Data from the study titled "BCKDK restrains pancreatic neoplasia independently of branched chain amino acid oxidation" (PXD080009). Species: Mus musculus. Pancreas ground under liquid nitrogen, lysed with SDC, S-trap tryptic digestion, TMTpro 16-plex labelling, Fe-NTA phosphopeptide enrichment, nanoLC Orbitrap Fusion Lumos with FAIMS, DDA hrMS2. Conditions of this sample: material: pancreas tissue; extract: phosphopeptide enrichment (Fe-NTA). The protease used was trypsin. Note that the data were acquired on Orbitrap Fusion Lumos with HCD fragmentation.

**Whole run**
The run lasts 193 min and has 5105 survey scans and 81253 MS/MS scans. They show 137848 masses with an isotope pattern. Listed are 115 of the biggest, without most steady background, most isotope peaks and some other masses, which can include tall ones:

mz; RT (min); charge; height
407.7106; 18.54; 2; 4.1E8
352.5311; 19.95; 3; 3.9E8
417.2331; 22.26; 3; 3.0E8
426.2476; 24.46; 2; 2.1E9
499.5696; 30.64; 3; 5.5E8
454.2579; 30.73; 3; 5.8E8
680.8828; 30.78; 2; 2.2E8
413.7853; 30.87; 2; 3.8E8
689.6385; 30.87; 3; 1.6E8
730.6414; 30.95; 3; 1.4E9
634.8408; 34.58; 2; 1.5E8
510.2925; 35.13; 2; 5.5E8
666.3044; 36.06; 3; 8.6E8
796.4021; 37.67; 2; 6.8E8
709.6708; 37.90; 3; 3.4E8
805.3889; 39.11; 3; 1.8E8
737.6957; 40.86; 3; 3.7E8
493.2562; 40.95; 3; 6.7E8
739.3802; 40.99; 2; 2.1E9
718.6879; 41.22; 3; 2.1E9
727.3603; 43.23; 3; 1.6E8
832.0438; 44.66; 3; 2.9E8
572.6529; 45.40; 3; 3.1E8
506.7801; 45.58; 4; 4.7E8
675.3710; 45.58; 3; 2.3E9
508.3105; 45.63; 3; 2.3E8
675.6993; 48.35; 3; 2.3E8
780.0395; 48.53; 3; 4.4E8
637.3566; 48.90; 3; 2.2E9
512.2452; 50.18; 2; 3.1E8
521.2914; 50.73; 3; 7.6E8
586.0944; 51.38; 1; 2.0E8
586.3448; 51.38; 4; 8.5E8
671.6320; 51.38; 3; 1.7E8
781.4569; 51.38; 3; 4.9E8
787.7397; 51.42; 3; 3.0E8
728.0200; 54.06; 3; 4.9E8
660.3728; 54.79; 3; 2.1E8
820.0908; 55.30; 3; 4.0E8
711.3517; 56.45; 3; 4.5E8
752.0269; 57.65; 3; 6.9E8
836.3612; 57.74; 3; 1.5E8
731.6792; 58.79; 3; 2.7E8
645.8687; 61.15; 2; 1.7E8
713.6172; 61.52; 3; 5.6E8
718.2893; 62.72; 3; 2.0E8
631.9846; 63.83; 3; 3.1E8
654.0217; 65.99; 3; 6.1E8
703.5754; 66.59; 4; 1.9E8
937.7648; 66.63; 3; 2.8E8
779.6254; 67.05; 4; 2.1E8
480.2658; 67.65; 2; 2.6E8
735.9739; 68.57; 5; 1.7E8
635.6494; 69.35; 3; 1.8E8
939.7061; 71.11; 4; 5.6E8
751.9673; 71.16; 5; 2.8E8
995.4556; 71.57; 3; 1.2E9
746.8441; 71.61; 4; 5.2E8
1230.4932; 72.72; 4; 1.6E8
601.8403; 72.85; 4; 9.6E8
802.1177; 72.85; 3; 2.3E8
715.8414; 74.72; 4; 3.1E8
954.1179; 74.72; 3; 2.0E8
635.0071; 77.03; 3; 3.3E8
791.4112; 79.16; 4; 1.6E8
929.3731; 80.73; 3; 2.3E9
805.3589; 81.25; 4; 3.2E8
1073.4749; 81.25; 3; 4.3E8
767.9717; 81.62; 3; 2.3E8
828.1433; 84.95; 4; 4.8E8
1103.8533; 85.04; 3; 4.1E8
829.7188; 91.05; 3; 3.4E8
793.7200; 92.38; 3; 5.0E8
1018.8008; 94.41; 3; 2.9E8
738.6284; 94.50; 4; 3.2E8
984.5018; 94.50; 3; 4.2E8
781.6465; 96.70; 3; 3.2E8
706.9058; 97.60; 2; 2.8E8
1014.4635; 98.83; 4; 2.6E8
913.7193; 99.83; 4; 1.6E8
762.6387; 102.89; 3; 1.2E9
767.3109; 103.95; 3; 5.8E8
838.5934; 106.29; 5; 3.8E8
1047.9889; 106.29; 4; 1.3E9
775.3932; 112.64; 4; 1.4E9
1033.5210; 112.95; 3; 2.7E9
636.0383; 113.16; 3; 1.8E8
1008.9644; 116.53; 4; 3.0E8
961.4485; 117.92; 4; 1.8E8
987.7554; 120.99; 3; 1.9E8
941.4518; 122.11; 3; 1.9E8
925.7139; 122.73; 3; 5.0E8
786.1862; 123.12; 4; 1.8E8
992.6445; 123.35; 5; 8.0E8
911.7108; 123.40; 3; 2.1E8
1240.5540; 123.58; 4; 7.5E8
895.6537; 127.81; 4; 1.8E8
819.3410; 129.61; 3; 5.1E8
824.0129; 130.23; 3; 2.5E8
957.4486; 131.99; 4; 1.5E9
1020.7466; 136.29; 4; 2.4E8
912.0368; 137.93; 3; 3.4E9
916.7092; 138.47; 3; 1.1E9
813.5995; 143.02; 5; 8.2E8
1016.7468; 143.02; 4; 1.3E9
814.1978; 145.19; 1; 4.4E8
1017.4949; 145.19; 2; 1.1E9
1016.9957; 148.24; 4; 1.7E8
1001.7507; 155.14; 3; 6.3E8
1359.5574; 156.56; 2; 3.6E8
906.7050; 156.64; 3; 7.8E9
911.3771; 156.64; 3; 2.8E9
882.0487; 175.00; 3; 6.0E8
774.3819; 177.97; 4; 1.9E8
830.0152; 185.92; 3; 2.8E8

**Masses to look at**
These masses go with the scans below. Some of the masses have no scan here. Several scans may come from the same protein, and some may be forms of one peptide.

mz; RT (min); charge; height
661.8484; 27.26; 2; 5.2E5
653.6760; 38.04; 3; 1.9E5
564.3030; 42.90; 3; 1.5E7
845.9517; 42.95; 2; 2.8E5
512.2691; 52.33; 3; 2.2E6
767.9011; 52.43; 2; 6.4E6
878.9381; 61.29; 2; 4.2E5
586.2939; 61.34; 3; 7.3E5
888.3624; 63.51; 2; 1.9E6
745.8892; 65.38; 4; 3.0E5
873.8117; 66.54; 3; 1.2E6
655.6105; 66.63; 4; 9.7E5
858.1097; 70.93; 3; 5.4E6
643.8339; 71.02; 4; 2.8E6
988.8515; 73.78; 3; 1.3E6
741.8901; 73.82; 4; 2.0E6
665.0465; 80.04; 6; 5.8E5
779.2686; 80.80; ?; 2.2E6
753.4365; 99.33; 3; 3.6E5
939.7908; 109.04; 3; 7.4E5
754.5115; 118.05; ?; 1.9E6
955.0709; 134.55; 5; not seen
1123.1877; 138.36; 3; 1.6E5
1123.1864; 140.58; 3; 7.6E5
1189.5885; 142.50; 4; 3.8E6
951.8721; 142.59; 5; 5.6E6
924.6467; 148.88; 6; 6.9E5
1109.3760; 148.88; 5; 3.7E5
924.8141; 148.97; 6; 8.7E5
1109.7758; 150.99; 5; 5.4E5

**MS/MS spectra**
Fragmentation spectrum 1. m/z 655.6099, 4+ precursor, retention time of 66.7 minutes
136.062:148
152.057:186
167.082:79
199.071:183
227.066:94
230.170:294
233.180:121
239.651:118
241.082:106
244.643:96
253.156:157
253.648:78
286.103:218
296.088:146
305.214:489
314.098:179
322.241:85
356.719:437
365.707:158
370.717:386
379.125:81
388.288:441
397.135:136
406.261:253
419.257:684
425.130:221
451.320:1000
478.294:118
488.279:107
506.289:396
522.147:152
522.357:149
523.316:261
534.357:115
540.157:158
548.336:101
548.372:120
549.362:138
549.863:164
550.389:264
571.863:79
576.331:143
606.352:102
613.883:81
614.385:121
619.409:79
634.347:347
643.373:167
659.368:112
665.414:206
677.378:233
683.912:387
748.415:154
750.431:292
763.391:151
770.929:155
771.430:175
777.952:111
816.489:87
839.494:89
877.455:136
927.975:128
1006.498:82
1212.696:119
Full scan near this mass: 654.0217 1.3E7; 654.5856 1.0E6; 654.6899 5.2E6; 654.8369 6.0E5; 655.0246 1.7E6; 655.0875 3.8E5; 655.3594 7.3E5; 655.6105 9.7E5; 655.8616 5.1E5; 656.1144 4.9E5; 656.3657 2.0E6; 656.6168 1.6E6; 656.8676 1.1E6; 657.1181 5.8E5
Best candidate: [TMTpro]-TPAS[Phospho]PVQSTPSK[TMTpro]PSDK[TMTpro]
Posterior probability: 90%
Fragment matches:
y1	451.320
y4	750.431
y7 2+	683.912
y9 2+	777.952
b1	406.261
y2-H2O	548.336
b4-H3PO4	643.373
b6-H3PO4	839.494
intact tag	305.214

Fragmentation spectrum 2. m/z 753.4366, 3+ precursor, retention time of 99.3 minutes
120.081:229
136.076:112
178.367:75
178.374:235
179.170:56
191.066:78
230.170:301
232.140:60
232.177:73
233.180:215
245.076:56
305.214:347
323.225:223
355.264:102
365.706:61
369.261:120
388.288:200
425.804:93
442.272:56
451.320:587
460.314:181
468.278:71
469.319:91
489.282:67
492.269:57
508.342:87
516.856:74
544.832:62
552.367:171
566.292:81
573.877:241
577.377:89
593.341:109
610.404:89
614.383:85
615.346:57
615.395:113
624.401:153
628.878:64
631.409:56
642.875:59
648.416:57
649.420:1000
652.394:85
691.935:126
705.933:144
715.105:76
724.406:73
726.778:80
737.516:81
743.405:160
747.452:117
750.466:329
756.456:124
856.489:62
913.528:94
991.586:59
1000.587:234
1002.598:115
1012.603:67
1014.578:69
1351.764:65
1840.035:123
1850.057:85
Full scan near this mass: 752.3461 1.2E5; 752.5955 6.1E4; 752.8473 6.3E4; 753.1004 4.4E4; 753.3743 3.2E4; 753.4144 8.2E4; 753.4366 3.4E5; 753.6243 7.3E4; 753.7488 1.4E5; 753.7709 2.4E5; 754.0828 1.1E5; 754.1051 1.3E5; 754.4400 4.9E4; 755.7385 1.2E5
Best candidate: [TMTpro]-K[TMTpro]IS[Phospho]LNTYTPTK[TMTpro]
Posterior probability: 99%
Fragment matches:
y1	451.320
y2	552.367
y3	649.420
y4	750.466
y5	913.528
y6	1014.578
b1	737.516
b1 2+	369.261
b2 2+	425.804
y3-H2O	631.409
b3-H3PO4 2+	460.314
b4-H3PO4 2+	516.856
b5-H3PO4 2+	573.877
b6-H3PO4 2+	624.401
b7-H3PO4 2+	705.933
b8-H3PO4 2+	756.456
imm Y	136.076
intact tag	305.214

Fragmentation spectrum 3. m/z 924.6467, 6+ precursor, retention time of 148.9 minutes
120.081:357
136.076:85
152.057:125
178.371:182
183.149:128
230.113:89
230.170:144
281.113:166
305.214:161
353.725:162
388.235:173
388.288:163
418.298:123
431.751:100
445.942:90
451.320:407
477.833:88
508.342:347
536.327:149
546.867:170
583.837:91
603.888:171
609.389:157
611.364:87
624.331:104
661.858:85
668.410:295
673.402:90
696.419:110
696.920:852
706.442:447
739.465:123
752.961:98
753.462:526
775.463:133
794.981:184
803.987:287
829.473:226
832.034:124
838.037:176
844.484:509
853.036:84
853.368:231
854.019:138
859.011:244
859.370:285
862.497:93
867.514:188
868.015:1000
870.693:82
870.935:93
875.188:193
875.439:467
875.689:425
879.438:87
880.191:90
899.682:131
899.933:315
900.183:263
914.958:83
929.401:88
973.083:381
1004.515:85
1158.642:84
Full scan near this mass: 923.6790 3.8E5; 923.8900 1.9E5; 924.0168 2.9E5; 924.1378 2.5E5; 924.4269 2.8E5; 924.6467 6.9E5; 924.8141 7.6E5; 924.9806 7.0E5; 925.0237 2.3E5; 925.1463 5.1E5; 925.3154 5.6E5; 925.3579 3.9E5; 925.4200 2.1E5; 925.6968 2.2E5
Best candidate: [TMTpro]-LLEK[TMTpro]NEGITQPLPDSPK[TMTpro]PMGTDQAIDALSSDFTC[Carbamidomethyl]SS[Phospho]PTGK[TMTpro]
Posterior probability: 90%
Fragment matches:
y1	451.320
y2	508.342
y3	609.389
y4	706.442
y4 2+	353.725
b1	418.298
b4 2+	546.867
b5 2+	603.888
b6 2+	668.410
b7 2+	696.920
b8 2+	753.462
b9 2+	803.987
b10 2+	868.015
b12 2+	973.083
b24 3+	1158.642
y5-H3PO4	775.463
y5-H3PO4 2+	388.235
y6-H3PO4	862.497
y6-H3PO4 2+	431.751
b9-H2O 2+	794.981
b10-H2O 2+	859.011
int TQ	230.113
int PDSPK[TMTpro]	829.473
imm F	120.081
intact tag	305.214

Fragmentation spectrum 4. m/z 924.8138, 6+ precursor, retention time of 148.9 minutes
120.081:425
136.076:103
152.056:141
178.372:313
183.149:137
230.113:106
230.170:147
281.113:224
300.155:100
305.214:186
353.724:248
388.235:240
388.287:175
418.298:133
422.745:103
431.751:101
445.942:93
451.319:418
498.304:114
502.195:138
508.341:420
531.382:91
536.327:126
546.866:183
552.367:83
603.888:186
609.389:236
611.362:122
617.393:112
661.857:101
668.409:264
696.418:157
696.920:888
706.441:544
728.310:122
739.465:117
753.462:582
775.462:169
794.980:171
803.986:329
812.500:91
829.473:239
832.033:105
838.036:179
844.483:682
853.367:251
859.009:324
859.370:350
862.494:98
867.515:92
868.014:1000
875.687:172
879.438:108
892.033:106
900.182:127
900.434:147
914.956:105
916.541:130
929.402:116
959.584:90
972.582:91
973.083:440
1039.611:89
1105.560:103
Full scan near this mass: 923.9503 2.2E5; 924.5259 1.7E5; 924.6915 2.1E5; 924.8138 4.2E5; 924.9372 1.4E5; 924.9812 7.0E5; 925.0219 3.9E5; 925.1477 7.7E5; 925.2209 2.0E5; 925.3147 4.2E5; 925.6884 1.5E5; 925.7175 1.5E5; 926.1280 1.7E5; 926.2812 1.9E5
Best candidate: [TMTpro]-LLEK[TMTpro]NEGITQPLPDSPK[TMTpro]PMGTDQAIDALSSDFTC[Carbamidomethyl]SS[Phospho]PTGK[TMTpro] via the M+1 peak
Posterior probability: 90%
Fragment matches:
y1	451.319
y2	508.341
y3	609.389
y4	706.441
y4 2+	353.724
b1	418.298
b2	531.382
b4 2+	546.866
b5 2+	603.888
b6 2+	668.409
b7 2+	696.920
b8 2+	753.462
b9 2+	803.986
b10 2+	868.014
b11 2+	916.541
b12 2+	973.083
y5-H3PO4	775.462
y5-H3PO4 2+	388.235
y6-H3PO4	862.494
y6-H3PO4 2+	431.751
b9-H2O 2+	794.980
b10-H2O 2+	859.009
int TQ	230.113
int EGI	300.155
int PMGTD	502.195
int SPK[TMTpro]	617.393
int PDSPK[TMTpro]	829.473
imm F	120.081
intact tag	305.214

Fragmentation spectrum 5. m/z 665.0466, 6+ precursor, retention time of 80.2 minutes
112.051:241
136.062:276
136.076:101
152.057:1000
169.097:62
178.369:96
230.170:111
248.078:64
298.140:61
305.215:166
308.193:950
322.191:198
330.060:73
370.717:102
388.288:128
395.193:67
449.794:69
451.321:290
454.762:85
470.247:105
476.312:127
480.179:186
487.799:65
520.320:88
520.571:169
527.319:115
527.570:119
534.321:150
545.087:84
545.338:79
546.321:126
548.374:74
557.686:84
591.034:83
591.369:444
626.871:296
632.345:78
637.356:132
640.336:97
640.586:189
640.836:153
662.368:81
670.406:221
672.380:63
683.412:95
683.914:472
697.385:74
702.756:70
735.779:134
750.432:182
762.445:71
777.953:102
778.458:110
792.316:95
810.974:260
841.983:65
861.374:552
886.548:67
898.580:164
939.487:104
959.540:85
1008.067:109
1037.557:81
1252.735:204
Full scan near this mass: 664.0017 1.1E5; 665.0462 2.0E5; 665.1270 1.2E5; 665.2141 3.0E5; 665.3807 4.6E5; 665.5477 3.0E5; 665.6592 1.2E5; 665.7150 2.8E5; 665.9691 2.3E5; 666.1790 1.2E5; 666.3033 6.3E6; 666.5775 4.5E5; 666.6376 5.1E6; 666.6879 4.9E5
Relative to scan 1, the neutral mass is about 1365.83 Da heavier. Shared peaks include scan 1's y1, y4, y7 2+ and y9 2+.
Best candidate: [TMTpro]-K[TMTpro]EQK[TMTpro]PFTPAS[Phospho]PVQSTPSK[TMTpro]PSDK[TMTpro]
Posterior probability: 80%
Other contenders: [TMTpro]-K[TMTpro]EQK[TMTpro]PFT[Phospho]PASPVQSTPSK[TMTpro]PSDK[TMTpro] 5%
Fragment matches for the first candidate:
y1	451.321
y4	750.432
y7 2+	683.914
y9 2+	777.953
y10 2+	841.983
b4 3+	476.312
b6 3+	557.686
b7 2+	886.548
b7 3+	591.369
y6-NH3	1252.735
y6-NH3 2+	626.871
intact tag	305.215
y9 2+ iso1	778.458

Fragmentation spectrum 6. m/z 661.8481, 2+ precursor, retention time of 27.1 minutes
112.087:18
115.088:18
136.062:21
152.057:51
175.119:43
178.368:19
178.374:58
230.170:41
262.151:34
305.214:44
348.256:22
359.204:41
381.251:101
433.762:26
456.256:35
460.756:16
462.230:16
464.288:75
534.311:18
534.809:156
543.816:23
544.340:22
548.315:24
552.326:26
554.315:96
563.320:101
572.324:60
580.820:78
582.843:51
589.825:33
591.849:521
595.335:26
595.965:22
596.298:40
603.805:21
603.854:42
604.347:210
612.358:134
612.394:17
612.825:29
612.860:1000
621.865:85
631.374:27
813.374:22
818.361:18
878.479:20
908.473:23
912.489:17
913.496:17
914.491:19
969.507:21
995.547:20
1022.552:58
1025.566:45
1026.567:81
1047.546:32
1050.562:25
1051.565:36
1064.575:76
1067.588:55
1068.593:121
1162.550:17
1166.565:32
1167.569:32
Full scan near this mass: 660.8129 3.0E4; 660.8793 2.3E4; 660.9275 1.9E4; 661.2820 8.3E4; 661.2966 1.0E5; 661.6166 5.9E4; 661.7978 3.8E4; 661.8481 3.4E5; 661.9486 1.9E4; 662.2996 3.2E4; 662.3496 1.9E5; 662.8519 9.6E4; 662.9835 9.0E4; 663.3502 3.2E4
Best candidate: [TMTpro]-PAAS[Phospho]PRPSR
Posterior probability: 70%
Fragment matches:
y1	175.119
y2	262.151
y3	359.204
y5	612.358
b3	544.340
y5-NH3	595.335
b6-H3PO4 2+	433.762
p-H3PO4 2+	612.860
imm R-NH3	112.087
intact tag	305.214

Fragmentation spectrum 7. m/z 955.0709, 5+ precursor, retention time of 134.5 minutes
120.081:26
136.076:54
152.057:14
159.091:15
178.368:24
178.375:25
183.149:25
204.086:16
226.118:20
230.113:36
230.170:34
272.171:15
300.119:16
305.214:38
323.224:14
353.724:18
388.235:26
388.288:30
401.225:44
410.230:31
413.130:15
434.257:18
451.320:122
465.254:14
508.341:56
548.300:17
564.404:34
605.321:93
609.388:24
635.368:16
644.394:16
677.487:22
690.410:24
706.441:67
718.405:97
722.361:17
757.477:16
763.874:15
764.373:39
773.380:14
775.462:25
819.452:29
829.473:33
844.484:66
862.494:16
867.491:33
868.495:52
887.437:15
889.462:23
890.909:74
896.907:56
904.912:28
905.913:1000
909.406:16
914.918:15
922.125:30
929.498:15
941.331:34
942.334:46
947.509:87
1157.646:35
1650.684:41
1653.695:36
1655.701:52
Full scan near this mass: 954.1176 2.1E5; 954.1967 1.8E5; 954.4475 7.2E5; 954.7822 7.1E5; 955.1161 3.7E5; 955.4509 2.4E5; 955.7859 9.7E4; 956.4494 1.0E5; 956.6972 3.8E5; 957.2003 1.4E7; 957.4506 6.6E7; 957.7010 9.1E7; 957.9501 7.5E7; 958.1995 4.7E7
Relative to scan 3, the neutral mass is about 771.52 Da lighter. Shared peaks include that scan's y1, y2, y3, y4 and y4 2+.
Best candidate: [TMTpro]-NEGITQPLPDSPK[TMTpro]PM[Oxidation]GTDQAIDALSSDFTC[Carbamidomethyl]SS[Phospho]PTGK[TMTpro]
Posterior probability: 85%
Fragment matches:
y1	451.320
y2	508.341
y3	609.388
y4	706.441
y4 2+	353.724
b2	548.300
b3	605.321
b4	718.405
b5	819.452
b6	947.509
b8	1157.646
y5-H3PO4	775.462
y5-H3PO4 2+	388.235
y6-H3PO4	862.494
b6-H2O	929.498
a4	690.410
int PDS	300.119
int PDSPK[TMTpro]	829.473
imm F	120.081
intact tag	305.214

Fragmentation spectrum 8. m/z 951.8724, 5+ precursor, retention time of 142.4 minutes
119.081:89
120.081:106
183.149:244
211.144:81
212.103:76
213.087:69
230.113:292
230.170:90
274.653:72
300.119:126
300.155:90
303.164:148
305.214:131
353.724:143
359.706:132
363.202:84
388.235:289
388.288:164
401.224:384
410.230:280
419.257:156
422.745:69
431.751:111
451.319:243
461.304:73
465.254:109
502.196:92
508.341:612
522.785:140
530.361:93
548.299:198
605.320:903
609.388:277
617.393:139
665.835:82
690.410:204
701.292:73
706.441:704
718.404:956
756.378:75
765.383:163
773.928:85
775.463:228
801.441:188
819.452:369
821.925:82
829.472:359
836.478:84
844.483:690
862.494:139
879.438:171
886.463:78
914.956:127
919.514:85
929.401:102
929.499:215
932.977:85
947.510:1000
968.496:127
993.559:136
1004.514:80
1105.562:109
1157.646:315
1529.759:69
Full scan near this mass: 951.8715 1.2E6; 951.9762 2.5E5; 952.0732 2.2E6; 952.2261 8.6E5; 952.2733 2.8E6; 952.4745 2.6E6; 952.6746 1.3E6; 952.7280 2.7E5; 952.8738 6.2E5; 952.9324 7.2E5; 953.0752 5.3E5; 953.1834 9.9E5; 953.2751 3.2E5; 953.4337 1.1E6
Compared with scan 7, this peptide measures about 15.99 Da lighter. The peaks in common include scan 7's b5, b6, b8, y1, y2, y3, y4 and y4 2+.
Best candidate: [TMTpro]-NEGITQPLPDSPK[TMTpro]PMGTDQAIDALSSDFTC[Carbamidomethyl]SS[Phospho]PTGK[TMTpro]
Posterior probability: 90%
Fragment matches:
y1	451.319
y2	508.341
y3	609.388
y4	706.441
y4 2+	353.724
b1	419.257
b2	548.299
b3	605.320
b4	718.404
b5	819.452
b6	947.510
b8	1157.646
b13 2+	993.559
y5-H3PO4	775.463
y5-H3PO4 2+	388.235
y6-H3PO4	862.494
y6-H3PO4 2+	431.751
b5-H2O	801.441
b6-H2O	929.499
a4	690.410
a6	919.514
int PL-CO	183.149
int PL	211.144
int TQ-H2O	212.103
int PD	213.087
int TQ	230.113
int PDS	300.119
int EGI	300.155
int PMGTD	502.196
int PK[TMTpro]	530.361
int SPK[TMTpro]	617.393
int PDSPK[TMTpro]	829.472
imm F	120.081
intact tag	305.214

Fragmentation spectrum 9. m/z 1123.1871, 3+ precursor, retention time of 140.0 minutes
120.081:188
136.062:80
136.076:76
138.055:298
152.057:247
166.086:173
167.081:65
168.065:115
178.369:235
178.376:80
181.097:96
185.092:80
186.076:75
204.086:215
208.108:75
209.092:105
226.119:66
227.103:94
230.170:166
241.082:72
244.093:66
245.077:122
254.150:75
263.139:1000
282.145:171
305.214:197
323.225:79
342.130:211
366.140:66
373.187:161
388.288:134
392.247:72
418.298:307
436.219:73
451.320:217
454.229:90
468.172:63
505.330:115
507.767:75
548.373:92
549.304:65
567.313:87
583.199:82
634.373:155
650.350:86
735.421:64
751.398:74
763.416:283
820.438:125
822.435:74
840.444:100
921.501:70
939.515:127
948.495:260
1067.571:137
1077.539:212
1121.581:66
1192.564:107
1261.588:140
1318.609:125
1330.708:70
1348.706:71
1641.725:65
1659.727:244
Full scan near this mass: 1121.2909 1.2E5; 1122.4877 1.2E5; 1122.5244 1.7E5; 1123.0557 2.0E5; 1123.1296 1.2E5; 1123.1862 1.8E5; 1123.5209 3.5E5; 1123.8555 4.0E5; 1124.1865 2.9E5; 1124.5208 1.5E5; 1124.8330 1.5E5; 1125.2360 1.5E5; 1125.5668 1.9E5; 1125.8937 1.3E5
Best candidate: [TMTpro]-LSEEGQEDS[Phospho]GPEDPPSPPTGTLTTAVQPF
Posterior probability: 90%
Fragment matches:
y1	166.086
y2	263.139
b1	418.298
b2	505.330
b3	634.373
b4	763.416
b5	820.438
b6	948.495
b7	1077.539
b8	1192.564
y3-H2O	373.187
b9-H3PO4	1261.588
b10-H3PO4	1318.609
b13-H3PO4	1659.727
a4	735.421
int PPS	282.145
int PED	342.130
int PPTGT	454.229
int PPTGTL	567.313
imm F	120.081
intact tag	305.214

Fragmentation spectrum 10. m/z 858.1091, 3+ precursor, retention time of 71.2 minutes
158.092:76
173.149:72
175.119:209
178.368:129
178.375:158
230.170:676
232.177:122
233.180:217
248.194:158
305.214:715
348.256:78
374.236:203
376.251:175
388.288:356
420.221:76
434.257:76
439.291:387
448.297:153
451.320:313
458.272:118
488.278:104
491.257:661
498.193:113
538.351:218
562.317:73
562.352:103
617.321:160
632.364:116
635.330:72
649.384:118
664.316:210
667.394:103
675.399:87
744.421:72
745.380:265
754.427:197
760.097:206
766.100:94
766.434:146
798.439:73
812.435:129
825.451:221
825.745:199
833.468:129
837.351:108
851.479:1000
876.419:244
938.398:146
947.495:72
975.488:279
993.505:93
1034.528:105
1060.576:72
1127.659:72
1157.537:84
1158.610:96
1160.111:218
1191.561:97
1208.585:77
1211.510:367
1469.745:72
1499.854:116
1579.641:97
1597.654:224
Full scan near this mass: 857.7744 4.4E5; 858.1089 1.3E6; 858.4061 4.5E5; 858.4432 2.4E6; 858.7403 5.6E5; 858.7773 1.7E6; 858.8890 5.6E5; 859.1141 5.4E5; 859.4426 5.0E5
Best candidate: [TMTpro]-S[Phospho]NEQMVSEK[TMTpro]PSESK[TMTpro]
Posterior probability: 99%
Fragment matches:
y1	451.320
y2	538.351
y3	667.394
y4	754.427
y5	851.479
y8	1499.854
y3-H2O	649.384
y5-H2O	833.468
b2-H3PO4	488.278
b3-H3PO4	617.321
b4-H3PO4	745.380
b5-H3PO4	876.419
b6-H3PO4	975.488
b8-H3PO4	1191.561
b9-H3PO4 2+	812.435
p-H3PO4 3+	825.451
intact tag	305.214

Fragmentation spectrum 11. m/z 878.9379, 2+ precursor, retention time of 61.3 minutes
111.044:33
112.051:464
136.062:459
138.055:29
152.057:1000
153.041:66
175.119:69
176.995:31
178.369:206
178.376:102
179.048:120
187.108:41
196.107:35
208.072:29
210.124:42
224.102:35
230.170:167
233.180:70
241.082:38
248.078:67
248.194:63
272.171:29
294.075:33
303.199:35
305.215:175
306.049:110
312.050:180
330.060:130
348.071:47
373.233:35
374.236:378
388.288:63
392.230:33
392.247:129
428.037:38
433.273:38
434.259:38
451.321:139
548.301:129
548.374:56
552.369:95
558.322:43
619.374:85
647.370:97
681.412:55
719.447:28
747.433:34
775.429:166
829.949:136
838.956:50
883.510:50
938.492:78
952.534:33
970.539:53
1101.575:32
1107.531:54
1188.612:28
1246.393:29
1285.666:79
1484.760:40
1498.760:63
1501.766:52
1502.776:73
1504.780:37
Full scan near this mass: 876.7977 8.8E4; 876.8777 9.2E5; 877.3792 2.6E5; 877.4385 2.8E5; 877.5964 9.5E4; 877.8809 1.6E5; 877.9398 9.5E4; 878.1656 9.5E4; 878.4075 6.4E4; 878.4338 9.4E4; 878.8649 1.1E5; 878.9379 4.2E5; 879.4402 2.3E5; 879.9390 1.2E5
Best candidate: [TMTpro]-S[Phospho]PSMSTTETK[TMTpro]
Posterior probability: 90%
Fragment matches:
y1	451.321
y2	552.369
y3	681.412
y5	883.510
y6	970.539
y7	1101.575
y8	1188.612
y9	1285.666
y6-H2O	952.534
b3-H3PO4	558.322
b8-H3PO4	1107.531
p-H3PO4 2+	829.949
intact tag	305.215

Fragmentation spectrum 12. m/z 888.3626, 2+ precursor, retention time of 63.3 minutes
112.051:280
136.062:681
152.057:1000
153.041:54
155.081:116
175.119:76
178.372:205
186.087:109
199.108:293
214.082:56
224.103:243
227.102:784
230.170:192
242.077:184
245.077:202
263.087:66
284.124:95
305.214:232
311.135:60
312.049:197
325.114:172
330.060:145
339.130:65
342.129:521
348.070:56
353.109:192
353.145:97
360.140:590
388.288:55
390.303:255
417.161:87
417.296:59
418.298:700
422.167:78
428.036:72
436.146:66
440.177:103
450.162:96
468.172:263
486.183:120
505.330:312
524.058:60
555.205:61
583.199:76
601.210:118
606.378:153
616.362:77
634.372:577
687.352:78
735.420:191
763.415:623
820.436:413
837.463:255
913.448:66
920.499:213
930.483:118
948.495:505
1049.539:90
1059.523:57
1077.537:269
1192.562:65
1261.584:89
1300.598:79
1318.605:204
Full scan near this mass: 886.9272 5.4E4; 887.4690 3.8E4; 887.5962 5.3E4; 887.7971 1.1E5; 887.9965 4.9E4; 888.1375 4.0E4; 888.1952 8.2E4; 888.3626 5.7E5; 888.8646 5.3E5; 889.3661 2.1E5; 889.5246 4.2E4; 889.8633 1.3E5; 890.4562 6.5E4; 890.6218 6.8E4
Against scan 9, the neutral mass is about 1591.83 Da lighter. Shared peaks include scan 9's b1, b2, b3, b4, b5, b6, b7 and b8.
Best candidate: [TMTpro]-LSEEGQEDS[Phospho]GPED
Posterior probability: 99%
Fragment matches:
y2	263.087
y3	360.140
y4	417.161
b1	418.298
b2	505.330
b3	634.372
b4	763.415
b5	820.436
b6	948.495
b7	1077.537
b8	1192.562
y2-H2O	245.077
y3-H2O	342.129
y5-H3PO4	486.183
y6-H3PO4	601.210
b3-H2O	616.362
b6-H2O	930.483
b7-H2O	1059.523
b9-H3PO4	1261.584
b10-H3PO4	1318.605
a1	390.303
a3	606.378
a4	735.420
a6	920.499
a7	1049.539
int GP	155.081
int GQ	186.087
int PE-CO	199.108
int PE	227.102
int GPE	284.124
intact tag	305.214

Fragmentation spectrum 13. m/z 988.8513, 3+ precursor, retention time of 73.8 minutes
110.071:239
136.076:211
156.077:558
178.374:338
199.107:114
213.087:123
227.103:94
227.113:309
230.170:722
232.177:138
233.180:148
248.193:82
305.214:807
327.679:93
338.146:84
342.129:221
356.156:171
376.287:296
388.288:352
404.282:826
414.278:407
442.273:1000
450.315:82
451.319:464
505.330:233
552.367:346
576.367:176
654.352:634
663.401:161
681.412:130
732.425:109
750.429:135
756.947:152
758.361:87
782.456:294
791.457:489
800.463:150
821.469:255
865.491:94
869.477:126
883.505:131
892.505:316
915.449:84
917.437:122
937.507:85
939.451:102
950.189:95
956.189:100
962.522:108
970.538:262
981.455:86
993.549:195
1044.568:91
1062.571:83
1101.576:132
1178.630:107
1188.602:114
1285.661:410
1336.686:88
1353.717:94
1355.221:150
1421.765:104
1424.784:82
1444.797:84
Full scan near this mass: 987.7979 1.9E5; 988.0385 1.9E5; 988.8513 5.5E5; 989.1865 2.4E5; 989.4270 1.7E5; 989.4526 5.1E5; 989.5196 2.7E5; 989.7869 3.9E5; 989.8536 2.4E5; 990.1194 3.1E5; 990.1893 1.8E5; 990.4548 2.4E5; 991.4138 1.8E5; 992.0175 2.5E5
Compared with scan 11, this peptide measures about 1207.67 Da heavier. Recurring here: scan 11's y1, y2, y3, y5, y6, y7, y8 and y9.
Best candidate: [TMTpro]-VTASSAATSK[TMTpro]S[Phospho]PSMSTTETK[TMTpro]
Posterior probability: 98%
Fragment matches:
y1	451.319
y2	552.367
y3	681.412
y4	782.456
y5	883.505
y6	970.538
y7	1101.576
y8	1188.602
y9	1285.661
b1	404.282
b2	505.330
b3	576.367
b4	663.401
b5	750.429
b6	821.469
b7	892.505
b8	993.549
b10 2+	756.947
y5-H2O	865.491
y12-H3PO4 2+	937.507
b5-H2O	732.425
b9-H2O	1062.571
b11-H3PO4 2+	791.457
a1	376.287
p-H3PO4 3+	956.189
intact tag	305.214

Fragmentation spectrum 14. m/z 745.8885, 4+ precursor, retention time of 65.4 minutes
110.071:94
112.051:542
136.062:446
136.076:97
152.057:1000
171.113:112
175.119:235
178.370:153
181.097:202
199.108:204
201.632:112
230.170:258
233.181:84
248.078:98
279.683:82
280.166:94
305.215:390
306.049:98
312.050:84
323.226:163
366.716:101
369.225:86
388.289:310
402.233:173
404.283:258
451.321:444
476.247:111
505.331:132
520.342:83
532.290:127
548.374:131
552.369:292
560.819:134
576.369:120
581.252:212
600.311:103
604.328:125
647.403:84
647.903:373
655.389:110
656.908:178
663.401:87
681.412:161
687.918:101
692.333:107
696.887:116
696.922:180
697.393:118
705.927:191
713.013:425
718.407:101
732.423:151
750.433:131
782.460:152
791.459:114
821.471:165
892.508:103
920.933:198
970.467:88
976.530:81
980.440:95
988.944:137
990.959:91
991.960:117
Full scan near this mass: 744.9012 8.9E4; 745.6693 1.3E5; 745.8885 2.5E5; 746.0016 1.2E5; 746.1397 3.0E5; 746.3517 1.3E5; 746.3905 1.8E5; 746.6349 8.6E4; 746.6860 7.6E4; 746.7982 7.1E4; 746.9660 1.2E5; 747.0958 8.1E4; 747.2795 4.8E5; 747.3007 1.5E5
Relative to scan 13, this peptide measures about 15.99 Da heavier. Shared peaks include scan 13's b4, b5, b6, b7, y1, y2, y3 and y4.
Best candidate: [TMTpro]-VTASSAATSK[TMTpro]S[Phospho]PSM[Oxidation]STTETK[TMTpro]
Posterior probability: 60%
Other contenders: [TMTpro]-VTASSAATS[Phospho]K[TMTpro]SPSM[Oxidation]STTETK[TMTpro] 20%; [TMTpro]-VTASSAAT[Phospho]SK[TMTpro]SPSM[Oxidation]STTETK[TMTpro] 10%
Fragment matches for the first candidate:
y1	451.321
y2	552.369
y3	681.412
y4	782.460
b1	404.283
b2	505.331
b3	576.369
b4	663.401
b5	750.433
b6	821.471
b7	892.508
b5-H2O	732.423
b11-H3PO4 2+	791.459
a3	548.374
intact tag	305.215

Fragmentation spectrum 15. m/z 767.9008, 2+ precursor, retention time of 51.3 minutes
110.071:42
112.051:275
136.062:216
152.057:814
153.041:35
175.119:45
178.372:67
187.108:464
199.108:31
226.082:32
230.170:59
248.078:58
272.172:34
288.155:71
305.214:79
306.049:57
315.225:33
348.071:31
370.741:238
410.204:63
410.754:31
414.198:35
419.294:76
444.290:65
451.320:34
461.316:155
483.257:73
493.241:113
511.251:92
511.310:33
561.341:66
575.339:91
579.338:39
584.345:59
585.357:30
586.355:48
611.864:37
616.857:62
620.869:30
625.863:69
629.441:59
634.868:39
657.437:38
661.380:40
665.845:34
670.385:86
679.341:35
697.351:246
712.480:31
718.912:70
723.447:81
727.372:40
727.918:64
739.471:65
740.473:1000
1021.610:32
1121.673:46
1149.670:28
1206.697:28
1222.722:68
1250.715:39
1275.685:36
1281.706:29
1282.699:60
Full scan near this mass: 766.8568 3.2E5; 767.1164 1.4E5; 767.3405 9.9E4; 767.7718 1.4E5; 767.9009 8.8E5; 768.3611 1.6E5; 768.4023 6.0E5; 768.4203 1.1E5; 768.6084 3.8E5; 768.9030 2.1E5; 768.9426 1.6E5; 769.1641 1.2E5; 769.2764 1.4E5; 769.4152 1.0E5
Best candidate: [TMTpro]-RPVT[Phospho]PPSQTPA
Posterior probability: 99%
Fragment matches:
y2	187.108
y3	288.155
y7	697.351
b1	461.316
b3	657.437
y7-H2O	679.341
b4-H3PO4	740.473
b7-H3PO4	1021.610
b7-H3PO4 2+	511.310
b8-H3PO4	1149.670
b8-H3PO4 2+	575.339
b9-H3PO4	1250.715
b9-H3PO4 2+	625.863
b9-H2O 2+	665.845
a3	629.441
p-H3PO4 2+	718.912
int PPSQ	410.204
int PSQT	414.198
int PPSQT	511.251
intact tag	305.214

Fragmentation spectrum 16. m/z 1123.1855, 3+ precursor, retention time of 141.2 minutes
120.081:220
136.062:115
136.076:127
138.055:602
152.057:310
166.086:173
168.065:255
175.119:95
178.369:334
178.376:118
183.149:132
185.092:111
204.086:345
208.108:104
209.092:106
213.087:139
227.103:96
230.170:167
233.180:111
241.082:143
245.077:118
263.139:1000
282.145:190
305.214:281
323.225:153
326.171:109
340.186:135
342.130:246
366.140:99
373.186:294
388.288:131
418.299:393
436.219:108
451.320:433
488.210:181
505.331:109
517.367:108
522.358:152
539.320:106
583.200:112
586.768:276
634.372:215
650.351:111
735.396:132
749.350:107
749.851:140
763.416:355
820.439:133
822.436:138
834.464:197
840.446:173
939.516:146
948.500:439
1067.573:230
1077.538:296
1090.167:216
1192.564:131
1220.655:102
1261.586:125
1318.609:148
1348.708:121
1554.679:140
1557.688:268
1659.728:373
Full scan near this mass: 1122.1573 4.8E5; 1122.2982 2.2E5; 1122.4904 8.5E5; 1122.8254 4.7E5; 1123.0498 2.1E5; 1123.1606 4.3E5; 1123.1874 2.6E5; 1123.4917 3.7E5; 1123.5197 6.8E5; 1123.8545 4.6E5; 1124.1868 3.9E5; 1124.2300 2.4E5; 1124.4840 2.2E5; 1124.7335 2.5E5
Same precursor as scan 9. The peaks in common include scan 9's b3, b4, b5, b6, b7, b8, y1 and y2.
Best candidate: [TMTpro]-LSEEGQEDS[Phospho]GPEDPPSPPTGTLTTAVQPF
Posterior probability: 90%
Fragment matches:
y1	166.086
y2	263.139
b1	418.299
b2	505.331
b3	634.372
b4	763.416
b5	820.439
b6	948.500
b7	1077.538
b8	1192.564
y3-H2O	373.186
b9-H3PO4	1261.586
b10-H3PO4	1318.609
b13-H3PO4	1659.728
int PPS	282.145
int PED	342.130
imm F	120.081
intact tag	305.214

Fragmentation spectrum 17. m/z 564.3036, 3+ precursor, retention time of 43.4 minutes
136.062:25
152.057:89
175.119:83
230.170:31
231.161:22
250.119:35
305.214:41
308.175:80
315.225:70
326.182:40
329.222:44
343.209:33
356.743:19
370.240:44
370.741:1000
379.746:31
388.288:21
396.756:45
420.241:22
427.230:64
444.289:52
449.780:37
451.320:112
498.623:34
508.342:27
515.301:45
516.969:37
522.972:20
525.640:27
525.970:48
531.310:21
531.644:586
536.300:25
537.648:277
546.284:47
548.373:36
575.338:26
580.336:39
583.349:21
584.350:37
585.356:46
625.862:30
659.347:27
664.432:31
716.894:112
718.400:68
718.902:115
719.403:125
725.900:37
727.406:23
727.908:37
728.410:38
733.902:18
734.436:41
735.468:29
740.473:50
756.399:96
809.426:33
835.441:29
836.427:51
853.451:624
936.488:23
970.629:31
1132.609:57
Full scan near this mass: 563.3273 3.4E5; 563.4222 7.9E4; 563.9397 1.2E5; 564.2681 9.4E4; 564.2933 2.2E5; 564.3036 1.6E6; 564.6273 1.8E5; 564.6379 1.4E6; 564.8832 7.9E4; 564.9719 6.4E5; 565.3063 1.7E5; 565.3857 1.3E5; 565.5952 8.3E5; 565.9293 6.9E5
Best candidate: [TMTpro]-RPVT[Phospho]PPSQTPAR
Posterior probability: 99%
Fragment matches:
y1	175.119
y3	343.209
y6	659.347
y7	756.399
y8	853.451
y8 2+	427.230
b1 2+	231.161
b3 2+	329.222
y3-NH3	326.182
y8-H2O	835.441
y8-NH3	836.427
y9-H3PO4	936.488
y11-H3PO4	1132.609
b4-H3PO4	740.473
b4-H3PO4 2+	370.741
b8-H3PO4 2+	575.338
b9-H3PO4 2+	625.862
p-H3PO4 3+	531.644
intact tag	305.214

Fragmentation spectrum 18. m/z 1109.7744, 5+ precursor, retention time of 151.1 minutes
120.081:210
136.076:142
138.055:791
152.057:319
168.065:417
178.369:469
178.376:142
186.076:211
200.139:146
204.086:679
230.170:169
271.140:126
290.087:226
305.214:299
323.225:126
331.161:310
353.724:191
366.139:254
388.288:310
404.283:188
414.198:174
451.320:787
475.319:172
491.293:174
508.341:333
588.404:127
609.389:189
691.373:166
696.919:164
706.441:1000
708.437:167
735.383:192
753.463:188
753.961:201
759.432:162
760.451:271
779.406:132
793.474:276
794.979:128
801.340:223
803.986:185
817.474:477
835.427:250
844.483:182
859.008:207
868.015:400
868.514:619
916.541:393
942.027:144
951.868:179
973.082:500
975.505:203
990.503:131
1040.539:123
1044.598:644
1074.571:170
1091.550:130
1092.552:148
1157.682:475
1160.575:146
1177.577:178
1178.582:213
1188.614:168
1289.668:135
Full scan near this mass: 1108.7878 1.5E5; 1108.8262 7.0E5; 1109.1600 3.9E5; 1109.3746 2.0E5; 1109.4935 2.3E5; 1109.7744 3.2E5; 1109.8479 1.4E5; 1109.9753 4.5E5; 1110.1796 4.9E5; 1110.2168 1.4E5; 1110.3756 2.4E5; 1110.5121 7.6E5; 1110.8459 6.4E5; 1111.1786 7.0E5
Best candidate: [TMTpro]-LLEK[TMTpro]NEGITQPLPDS[Phospho]PK[TMTpro]PMGTDQAIDALSSDFTC[Carbamidomethyl]SSPTGK[TMTpro] via the M+2 peak
Posterior probability: 50%
Other contenders: [TMTpro]-LLEK[TMTpro]NEGITQPLPDSPK[TMTpro]PMGTDQAIDALSS[Phospho]DFTC[Carbamidomethyl]SSPTGK[TMTpro] via the M+2 peak 10%; [TMTpro]-LLEK[TMTpro]NEGITQPLPDSPK[TMTpro]PMGTDQAIDALS[Phospho]SDFTC[Carbamidomethyl]SSPTGK[TMTpro] via the M+2 peak 10%; [TMTpro]-LLEK[TMTpro]NEGITQPLPDSPK[TMTpro]PMGT[Phospho]DQAIDALSSDFTC[Carbamidomethyl]SSPTGK[TMTpro] via the M+2 peak 5%
Fragment matches for the first candidate:
y1	451.320
y2	508.341
y3	609.389
y4	706.441
y4 2+	353.724
y5	793.474
y7	1040.539
b7 2+	696.919
b8 2+	753.463
b9 2+	803.986
b10 2+	868.015
b11 2+	916.541
b12 2+	973.082
b17 3+	951.868
b9-H2O 2+	794.979
b10-H2O 2+	859.008
int NEGI	414.198
imm F	120.081
intact tag	305.214
b8 2+ iso1	753.961
b10 2+ iso1	868.514

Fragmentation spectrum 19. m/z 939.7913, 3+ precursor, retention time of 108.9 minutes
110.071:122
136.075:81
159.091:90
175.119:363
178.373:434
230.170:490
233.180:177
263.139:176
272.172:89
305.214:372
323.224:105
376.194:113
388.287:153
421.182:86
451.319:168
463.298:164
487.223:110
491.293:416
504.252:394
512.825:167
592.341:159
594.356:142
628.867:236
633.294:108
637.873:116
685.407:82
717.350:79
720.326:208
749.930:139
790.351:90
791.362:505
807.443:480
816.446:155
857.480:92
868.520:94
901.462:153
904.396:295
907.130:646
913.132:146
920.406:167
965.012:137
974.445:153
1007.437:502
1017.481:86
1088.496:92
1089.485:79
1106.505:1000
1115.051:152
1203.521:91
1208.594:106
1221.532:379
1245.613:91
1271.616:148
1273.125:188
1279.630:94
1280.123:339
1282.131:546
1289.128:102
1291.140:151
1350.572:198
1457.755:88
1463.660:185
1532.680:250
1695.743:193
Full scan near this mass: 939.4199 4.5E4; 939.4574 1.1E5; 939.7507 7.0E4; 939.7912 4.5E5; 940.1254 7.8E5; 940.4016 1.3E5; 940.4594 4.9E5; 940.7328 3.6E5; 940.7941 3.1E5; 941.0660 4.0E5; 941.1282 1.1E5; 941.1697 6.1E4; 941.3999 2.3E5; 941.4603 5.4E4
Best candidate: [TMTpro]-WTK[TMTpro]YS[Phospho]LEDVSEASEQSNR
Posterior probability: 99%
Fragment matches:
y1	175.119
y3	376.194
y4	504.252
y5	633.294
y6	720.326
y7	791.362
y8	920.406
y9	1007.437
y10	1106.505
y11	1221.532
y12	1350.572
y13	1463.660
b1	491.293
b2	592.341
b3 2+	512.825
b4 2+	594.356
y4-NH3	487.223
y10-H2O	1088.496
y10-NH3	1089.485
y11-H2O	1203.521
y14-H3PO4	1532.680
y15-H3PO4	1695.743
y17-H3PO4 2+	1115.051
b5-H3PO4 2+	628.867
b6-H3PO4 2+	685.407
b7-H3PO4 2+	749.930
b8-H3PO4 2+	807.443
b11-H3PO4 2+	965.012
b17-H3PO4 2+	1273.125
a1	463.298
p-H3PO4 3+	907.130
imm Y	136.075
imm W	159.091
intact tag	305.214

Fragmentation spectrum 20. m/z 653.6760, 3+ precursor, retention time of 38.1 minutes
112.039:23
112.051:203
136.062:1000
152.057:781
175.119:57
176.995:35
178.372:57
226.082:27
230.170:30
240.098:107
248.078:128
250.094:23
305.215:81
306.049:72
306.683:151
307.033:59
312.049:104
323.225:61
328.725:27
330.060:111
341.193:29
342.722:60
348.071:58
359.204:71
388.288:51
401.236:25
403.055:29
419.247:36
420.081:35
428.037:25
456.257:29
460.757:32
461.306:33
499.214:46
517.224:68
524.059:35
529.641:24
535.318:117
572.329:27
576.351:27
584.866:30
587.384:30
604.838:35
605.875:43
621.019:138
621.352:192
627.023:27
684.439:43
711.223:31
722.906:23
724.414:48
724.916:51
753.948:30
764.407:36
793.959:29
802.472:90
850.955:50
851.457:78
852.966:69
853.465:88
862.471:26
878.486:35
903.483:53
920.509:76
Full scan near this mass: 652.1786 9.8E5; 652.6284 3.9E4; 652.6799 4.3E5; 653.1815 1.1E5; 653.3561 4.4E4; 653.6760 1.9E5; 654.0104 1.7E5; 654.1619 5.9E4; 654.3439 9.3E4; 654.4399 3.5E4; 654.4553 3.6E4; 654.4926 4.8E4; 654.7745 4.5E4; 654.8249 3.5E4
Best candidate: [Acetyl]-SQPGPK[TMTpro]PAAS[Phospho]PRPSR
Posterior probability: 90%
Fragment matches:
y1	175.119
y3	359.204
y5 2+	306.683
y13 2+	851.457
y3-H2O	341.193
y9-H3PO4	920.509
y9-H3PO4 2+	460.757
y12-H3PO4 2+	753.948
y13-H3PO4 2+	802.472
b2-H2O	240.098
p-H3PO4 3+	621.019
intact tag	305.215
p-H3PO4 3+ iso1	621.352

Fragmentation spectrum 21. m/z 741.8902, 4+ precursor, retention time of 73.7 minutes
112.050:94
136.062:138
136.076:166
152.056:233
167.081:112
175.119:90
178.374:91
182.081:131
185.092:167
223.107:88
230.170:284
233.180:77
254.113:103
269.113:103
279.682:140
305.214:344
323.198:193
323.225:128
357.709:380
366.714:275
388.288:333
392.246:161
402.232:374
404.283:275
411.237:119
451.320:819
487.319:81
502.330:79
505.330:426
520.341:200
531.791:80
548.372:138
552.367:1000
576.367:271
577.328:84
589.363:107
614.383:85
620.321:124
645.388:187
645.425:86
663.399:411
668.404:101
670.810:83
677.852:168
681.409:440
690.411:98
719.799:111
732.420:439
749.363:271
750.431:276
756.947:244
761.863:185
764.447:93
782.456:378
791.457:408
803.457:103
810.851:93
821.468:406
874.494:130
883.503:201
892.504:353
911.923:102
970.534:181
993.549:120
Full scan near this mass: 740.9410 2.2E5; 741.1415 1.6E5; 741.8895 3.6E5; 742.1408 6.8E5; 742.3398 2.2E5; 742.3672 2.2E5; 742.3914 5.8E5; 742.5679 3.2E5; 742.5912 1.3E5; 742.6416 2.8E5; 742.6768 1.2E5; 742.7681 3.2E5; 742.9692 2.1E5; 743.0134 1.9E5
Same neutral mass as scan 13, in a different charge state and at about the same time. Recurring here: scan 13's b8, b10 2+, y1, y2, y3, y4, y5 and y6.
Best candidate: [TMTpro]-VTASSAATSK[TMTpro]S[Phospho]PSMSTTETK[TMTpro]
Posterior probability: 90%
Other contenders: [TMTpro]-VTASSAATS[Phospho]K[TMTpro]SPSMSTTETK[TMTpro] 5%
Fragment matches for the first candidate:
y1	451.320
y2	552.367
y3	681.409
y4	782.456
y5	883.503
y6	970.534
b1	404.283
b2	505.330
b3	576.367
b4	663.399
b5	750.431
b6	821.468
b7	892.504
b8	993.549
b10 2+	756.947
y4-H2O	764.447
y10-H3PO4 2+	677.852
b2-H2O	487.319
b4-H2O	645.388
b5-H2O	732.420
b6-H2O	803.457
b7-H2O	874.494
b11-H3PO4 2+	791.457
a3	548.372
int PS-H2O	167.081
int PS	185.092
int SK[TMTpro]-H2O	502.330
int SK[TMTpro]	520.341
intact tag	305.214

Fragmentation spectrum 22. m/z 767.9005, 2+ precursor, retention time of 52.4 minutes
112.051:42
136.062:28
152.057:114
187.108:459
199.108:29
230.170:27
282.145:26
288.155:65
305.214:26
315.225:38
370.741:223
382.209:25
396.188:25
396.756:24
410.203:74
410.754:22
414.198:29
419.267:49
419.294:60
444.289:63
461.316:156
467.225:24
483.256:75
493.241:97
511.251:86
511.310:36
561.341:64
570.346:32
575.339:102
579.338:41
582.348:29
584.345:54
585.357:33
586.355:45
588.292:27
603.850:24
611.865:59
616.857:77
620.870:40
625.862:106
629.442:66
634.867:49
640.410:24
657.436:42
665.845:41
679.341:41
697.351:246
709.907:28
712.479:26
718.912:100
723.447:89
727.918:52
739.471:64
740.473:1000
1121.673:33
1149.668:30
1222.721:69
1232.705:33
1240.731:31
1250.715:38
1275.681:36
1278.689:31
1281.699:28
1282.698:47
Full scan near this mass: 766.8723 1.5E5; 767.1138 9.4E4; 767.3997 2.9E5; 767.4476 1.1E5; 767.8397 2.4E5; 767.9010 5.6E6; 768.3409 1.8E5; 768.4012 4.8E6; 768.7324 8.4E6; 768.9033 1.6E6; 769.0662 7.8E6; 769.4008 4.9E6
The same precursor as scan 15. Shared peaks include that scan's b1, b3, y2, y3 and y7.
Best candidate: [TMTpro]-RPVT[Phospho]PPSQTPA
Posterior probability: 99%
Fragment matches:
y2	187.108
y3	288.155
y7	697.351
b1	461.316
b3	657.436
y7-H2O	679.341
b3-NH3	640.410
b4-H3PO4	740.473
b5-H3PO4 2+	419.267
b7-H3PO4 2+	511.310
b8-H3PO4	1149.668
b8-H3PO4 2+	575.339
b9-H3PO4	1250.715
b9-H3PO4 2+	625.862
b9-H2O 2+	665.845
a3	629.442
p-H3PO4 2+	718.912
int TP	199.108
int PPS	282.145
int PPSQ	410.203
int PSQT	414.198
int PPSQT	511.251
intact tag	305.214

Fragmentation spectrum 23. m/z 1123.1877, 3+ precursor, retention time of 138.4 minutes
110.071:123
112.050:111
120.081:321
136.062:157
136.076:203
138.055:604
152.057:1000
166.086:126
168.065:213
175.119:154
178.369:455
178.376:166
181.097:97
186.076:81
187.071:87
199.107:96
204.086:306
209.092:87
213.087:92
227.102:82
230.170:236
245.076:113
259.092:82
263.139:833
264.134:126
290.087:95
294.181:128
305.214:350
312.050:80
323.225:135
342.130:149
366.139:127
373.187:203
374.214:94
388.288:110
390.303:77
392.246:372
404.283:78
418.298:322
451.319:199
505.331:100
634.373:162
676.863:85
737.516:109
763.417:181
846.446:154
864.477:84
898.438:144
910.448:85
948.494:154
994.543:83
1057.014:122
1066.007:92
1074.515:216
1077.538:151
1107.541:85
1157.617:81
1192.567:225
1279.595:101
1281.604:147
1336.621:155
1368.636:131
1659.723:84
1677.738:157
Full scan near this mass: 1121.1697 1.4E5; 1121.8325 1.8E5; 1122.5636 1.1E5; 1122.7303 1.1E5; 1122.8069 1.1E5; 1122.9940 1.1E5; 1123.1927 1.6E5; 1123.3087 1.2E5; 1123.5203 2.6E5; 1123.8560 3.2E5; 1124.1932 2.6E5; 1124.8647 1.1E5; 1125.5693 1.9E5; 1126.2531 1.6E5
The same precursor as scan 9, but 2 min earlier. A modification may sit on another residue here, which would move the fragments between the two sites. Recurring here: scan 9's b2, b3, b4, b6, b7, b8, y1 and y2.
Best candidate: [TMTpro]-LSEEGQEDSGPEDPPS[Phospho]PPTGTLTTAVQPF
Posterior probability: 65%
Other contenders: [TMTpro]-LSEEGQEDSGPEDPPSPPT[Phospho]GTLTTAVQPF 5%; [TMTpro]-LSEEGQEDSGPEDPPSPPTGT[Phospho]LTTAVQPF 5%; [TMTpro]-LSEEGQEDSGPEDPPSPPTGTLT[Phospho]TAVQPF 5%
Fragment matches for the first candidate:
y1	166.086
y2	263.139
b1	418.298
b2	505.331
b3	634.373
b4	763.417
b6	948.494
b7	1077.538
b8	1192.567
b9	1279.595
b10	1336.621
b13	1677.738
y3-H2O	373.187
b13-H2O	1659.723
a1	390.303
int PED	342.130
imm F	120.081
intact tag	305.214

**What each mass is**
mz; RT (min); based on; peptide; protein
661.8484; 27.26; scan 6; [TMTpro]-PAAS[Phospho]PRPSR (uncertain); Cast, if the peptide is right
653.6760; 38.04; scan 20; [Acetyl]-SQPGPK[TMTpro]PAAS[Phospho]PRPSR; Cast
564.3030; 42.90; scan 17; [TMTpro]-RPVT[Phospho]PPSQTPAR; Tssc4
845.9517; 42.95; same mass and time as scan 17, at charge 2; [TMTpro]-RPVT[Phospho]PPSQTPAR; Tssc4
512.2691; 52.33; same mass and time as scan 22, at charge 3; [TMTpro]-RPVT[Phospho]PPSQTPA; Tssc4
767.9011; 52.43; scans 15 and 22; [TMTpro]-RPVT[Phospho]PPSQTPA; Tssc4
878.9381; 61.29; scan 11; [TMTpro]-S[Phospho]PSMSTTETK[TMTpro]; Cast
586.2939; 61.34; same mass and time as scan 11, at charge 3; [TMTpro]-S[Phospho]PSMSTTETK[TMTpro]; Cast
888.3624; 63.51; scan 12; [TMTpro]-LSEEGQEDS[Phospho]GPED; Tssc4
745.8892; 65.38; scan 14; [TMTpro]-VTASSAATSK[TMTpro]S[Phospho]PSM[Oxidation]STTETK[TMTpro] (site uncertain); Cast
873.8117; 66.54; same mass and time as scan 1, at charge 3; [TMTpro]-TPAS[Phospho]PVQSTPSK[TMTpro]PSDK[TMTpro]; Cast
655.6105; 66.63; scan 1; [TMTpro]-TPAS[Phospho]PVQSTPSK[TMTpro]PSDK[TMTpro]; Cast
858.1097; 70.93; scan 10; [TMTpro]-S[Phospho]NEQMVSEK[TMTpro]PSESK[TMTpro]; Cast
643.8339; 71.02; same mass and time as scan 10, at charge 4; [TMTpro]-S[Phospho]NEQMVSEK[TMTpro]PSESK[TMTpro]; Cast
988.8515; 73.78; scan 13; [TMTpro]-VTASSAATSK[TMTpro]S[Phospho]PSMSTTETK[TMTpro]; Cast
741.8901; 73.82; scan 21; [TMTpro]-VTASSAATSK[TMTpro]S[Phospho]PSMSTTETK[TMTpro] (site uncertain); Cast
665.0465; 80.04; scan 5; [TMTpro]-K[TMTpro]EQK[TMTpro]PFTPAS[Phospho]PVQSTPSK[TMTpro]PSDK[TMTpro] (site uncertain); Cast
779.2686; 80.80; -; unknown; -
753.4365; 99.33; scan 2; [TMTpro]-K[TMTpro]IS[Phospho]LNTYTPTK[TMTpro]; Ppip5k2
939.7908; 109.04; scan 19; [TMTpro]-WTK[TMTpro]YS[Phospho]LEDVSEASEQSNR; Tssc4
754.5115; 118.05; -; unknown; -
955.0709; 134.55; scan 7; [TMTpro]-NEGITQPLPDSPK[TMTpro]PM[Oxidation]GTDQAIDALSSDFTC[Carbamidomethyl]SS[Phospho]PTGK[TMTpro]; Cast
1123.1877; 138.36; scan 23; [TMTpro]-LSEEGQEDSGPEDPPS[Phospho]PPTGTLTTAVQPF (site uncertain); Tssc4
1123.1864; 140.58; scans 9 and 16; [TMTpro]-LSEEGQEDS[Phospho]GPEDPPSPPTGTLTTAVQPF; Tssc4
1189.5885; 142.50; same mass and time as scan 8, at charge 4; [TMTpro]-NEGITQPLPDSPK[TMTpro]PMGTDQAIDALSSDFTC[Carbamidomethyl]SS[Phospho]PTGK[TMTpro]; Cast
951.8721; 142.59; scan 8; [TMTpro]-NEGITQPLPDSPK[TMTpro]PMGTDQAIDALSSDFTC[Carbamidomethyl]SS[Phospho]PTGK[TMTpro]; Cast
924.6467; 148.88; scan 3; [TMTpro]-LLEK[TMTpro]NEGITQPLPDSPK[TMTpro]PMGTDQAIDALSSDFTC[Carbamidomethyl]SS[Phospho]PTGK[TMTpro]; Cast
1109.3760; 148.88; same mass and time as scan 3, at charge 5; [TMTpro]-LLEK[TMTpro]NEGITQPLPDSPK[TMTpro]PMGTDQAIDALSSDFTC[Carbamidomethyl]SS[Phospho]PTGK[TMTpro]; Cast
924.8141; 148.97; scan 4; [TMTpro]-LLEK[TMTpro]NEGITQPLPDSPK[TMTpro]PMGTDQAIDALSSDFTC[Carbamidomethyl]SS[Phospho]PTGK[TMTpro] via the M+1 peak; Cast
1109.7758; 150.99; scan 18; [TMTpro]-LLEK[TMTpro]NEGITQPLPDS[Phospho]PK[TMTpro]PMGTDQAIDALSSDFTC[Carbamidomethyl]SSPTGK[TMTpro] via the M+2 peak (uncertain); Cast, if the peptide is right

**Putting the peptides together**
- Scans 1, 3, 4, 5, 7, 8, 10, 11, 13, 14, 20 and 21: 8 peptides of Calpastatin (Cast, P51125). These scans cover residues 2-16, 71-90, 165-178, 210-231 and 289-328 of its 788 residues. Scans 6 and 18 may belong here too.
- Scans 9, 12, 15, 16, 17, 19, 22 and 23: 5 peptides of U5 small nuclear ribonucleoprotein TSSC4 (Tssc4, Q9JHE7). These scans cover residues 49-77, 121-132 and 159-176 of its 317 residues.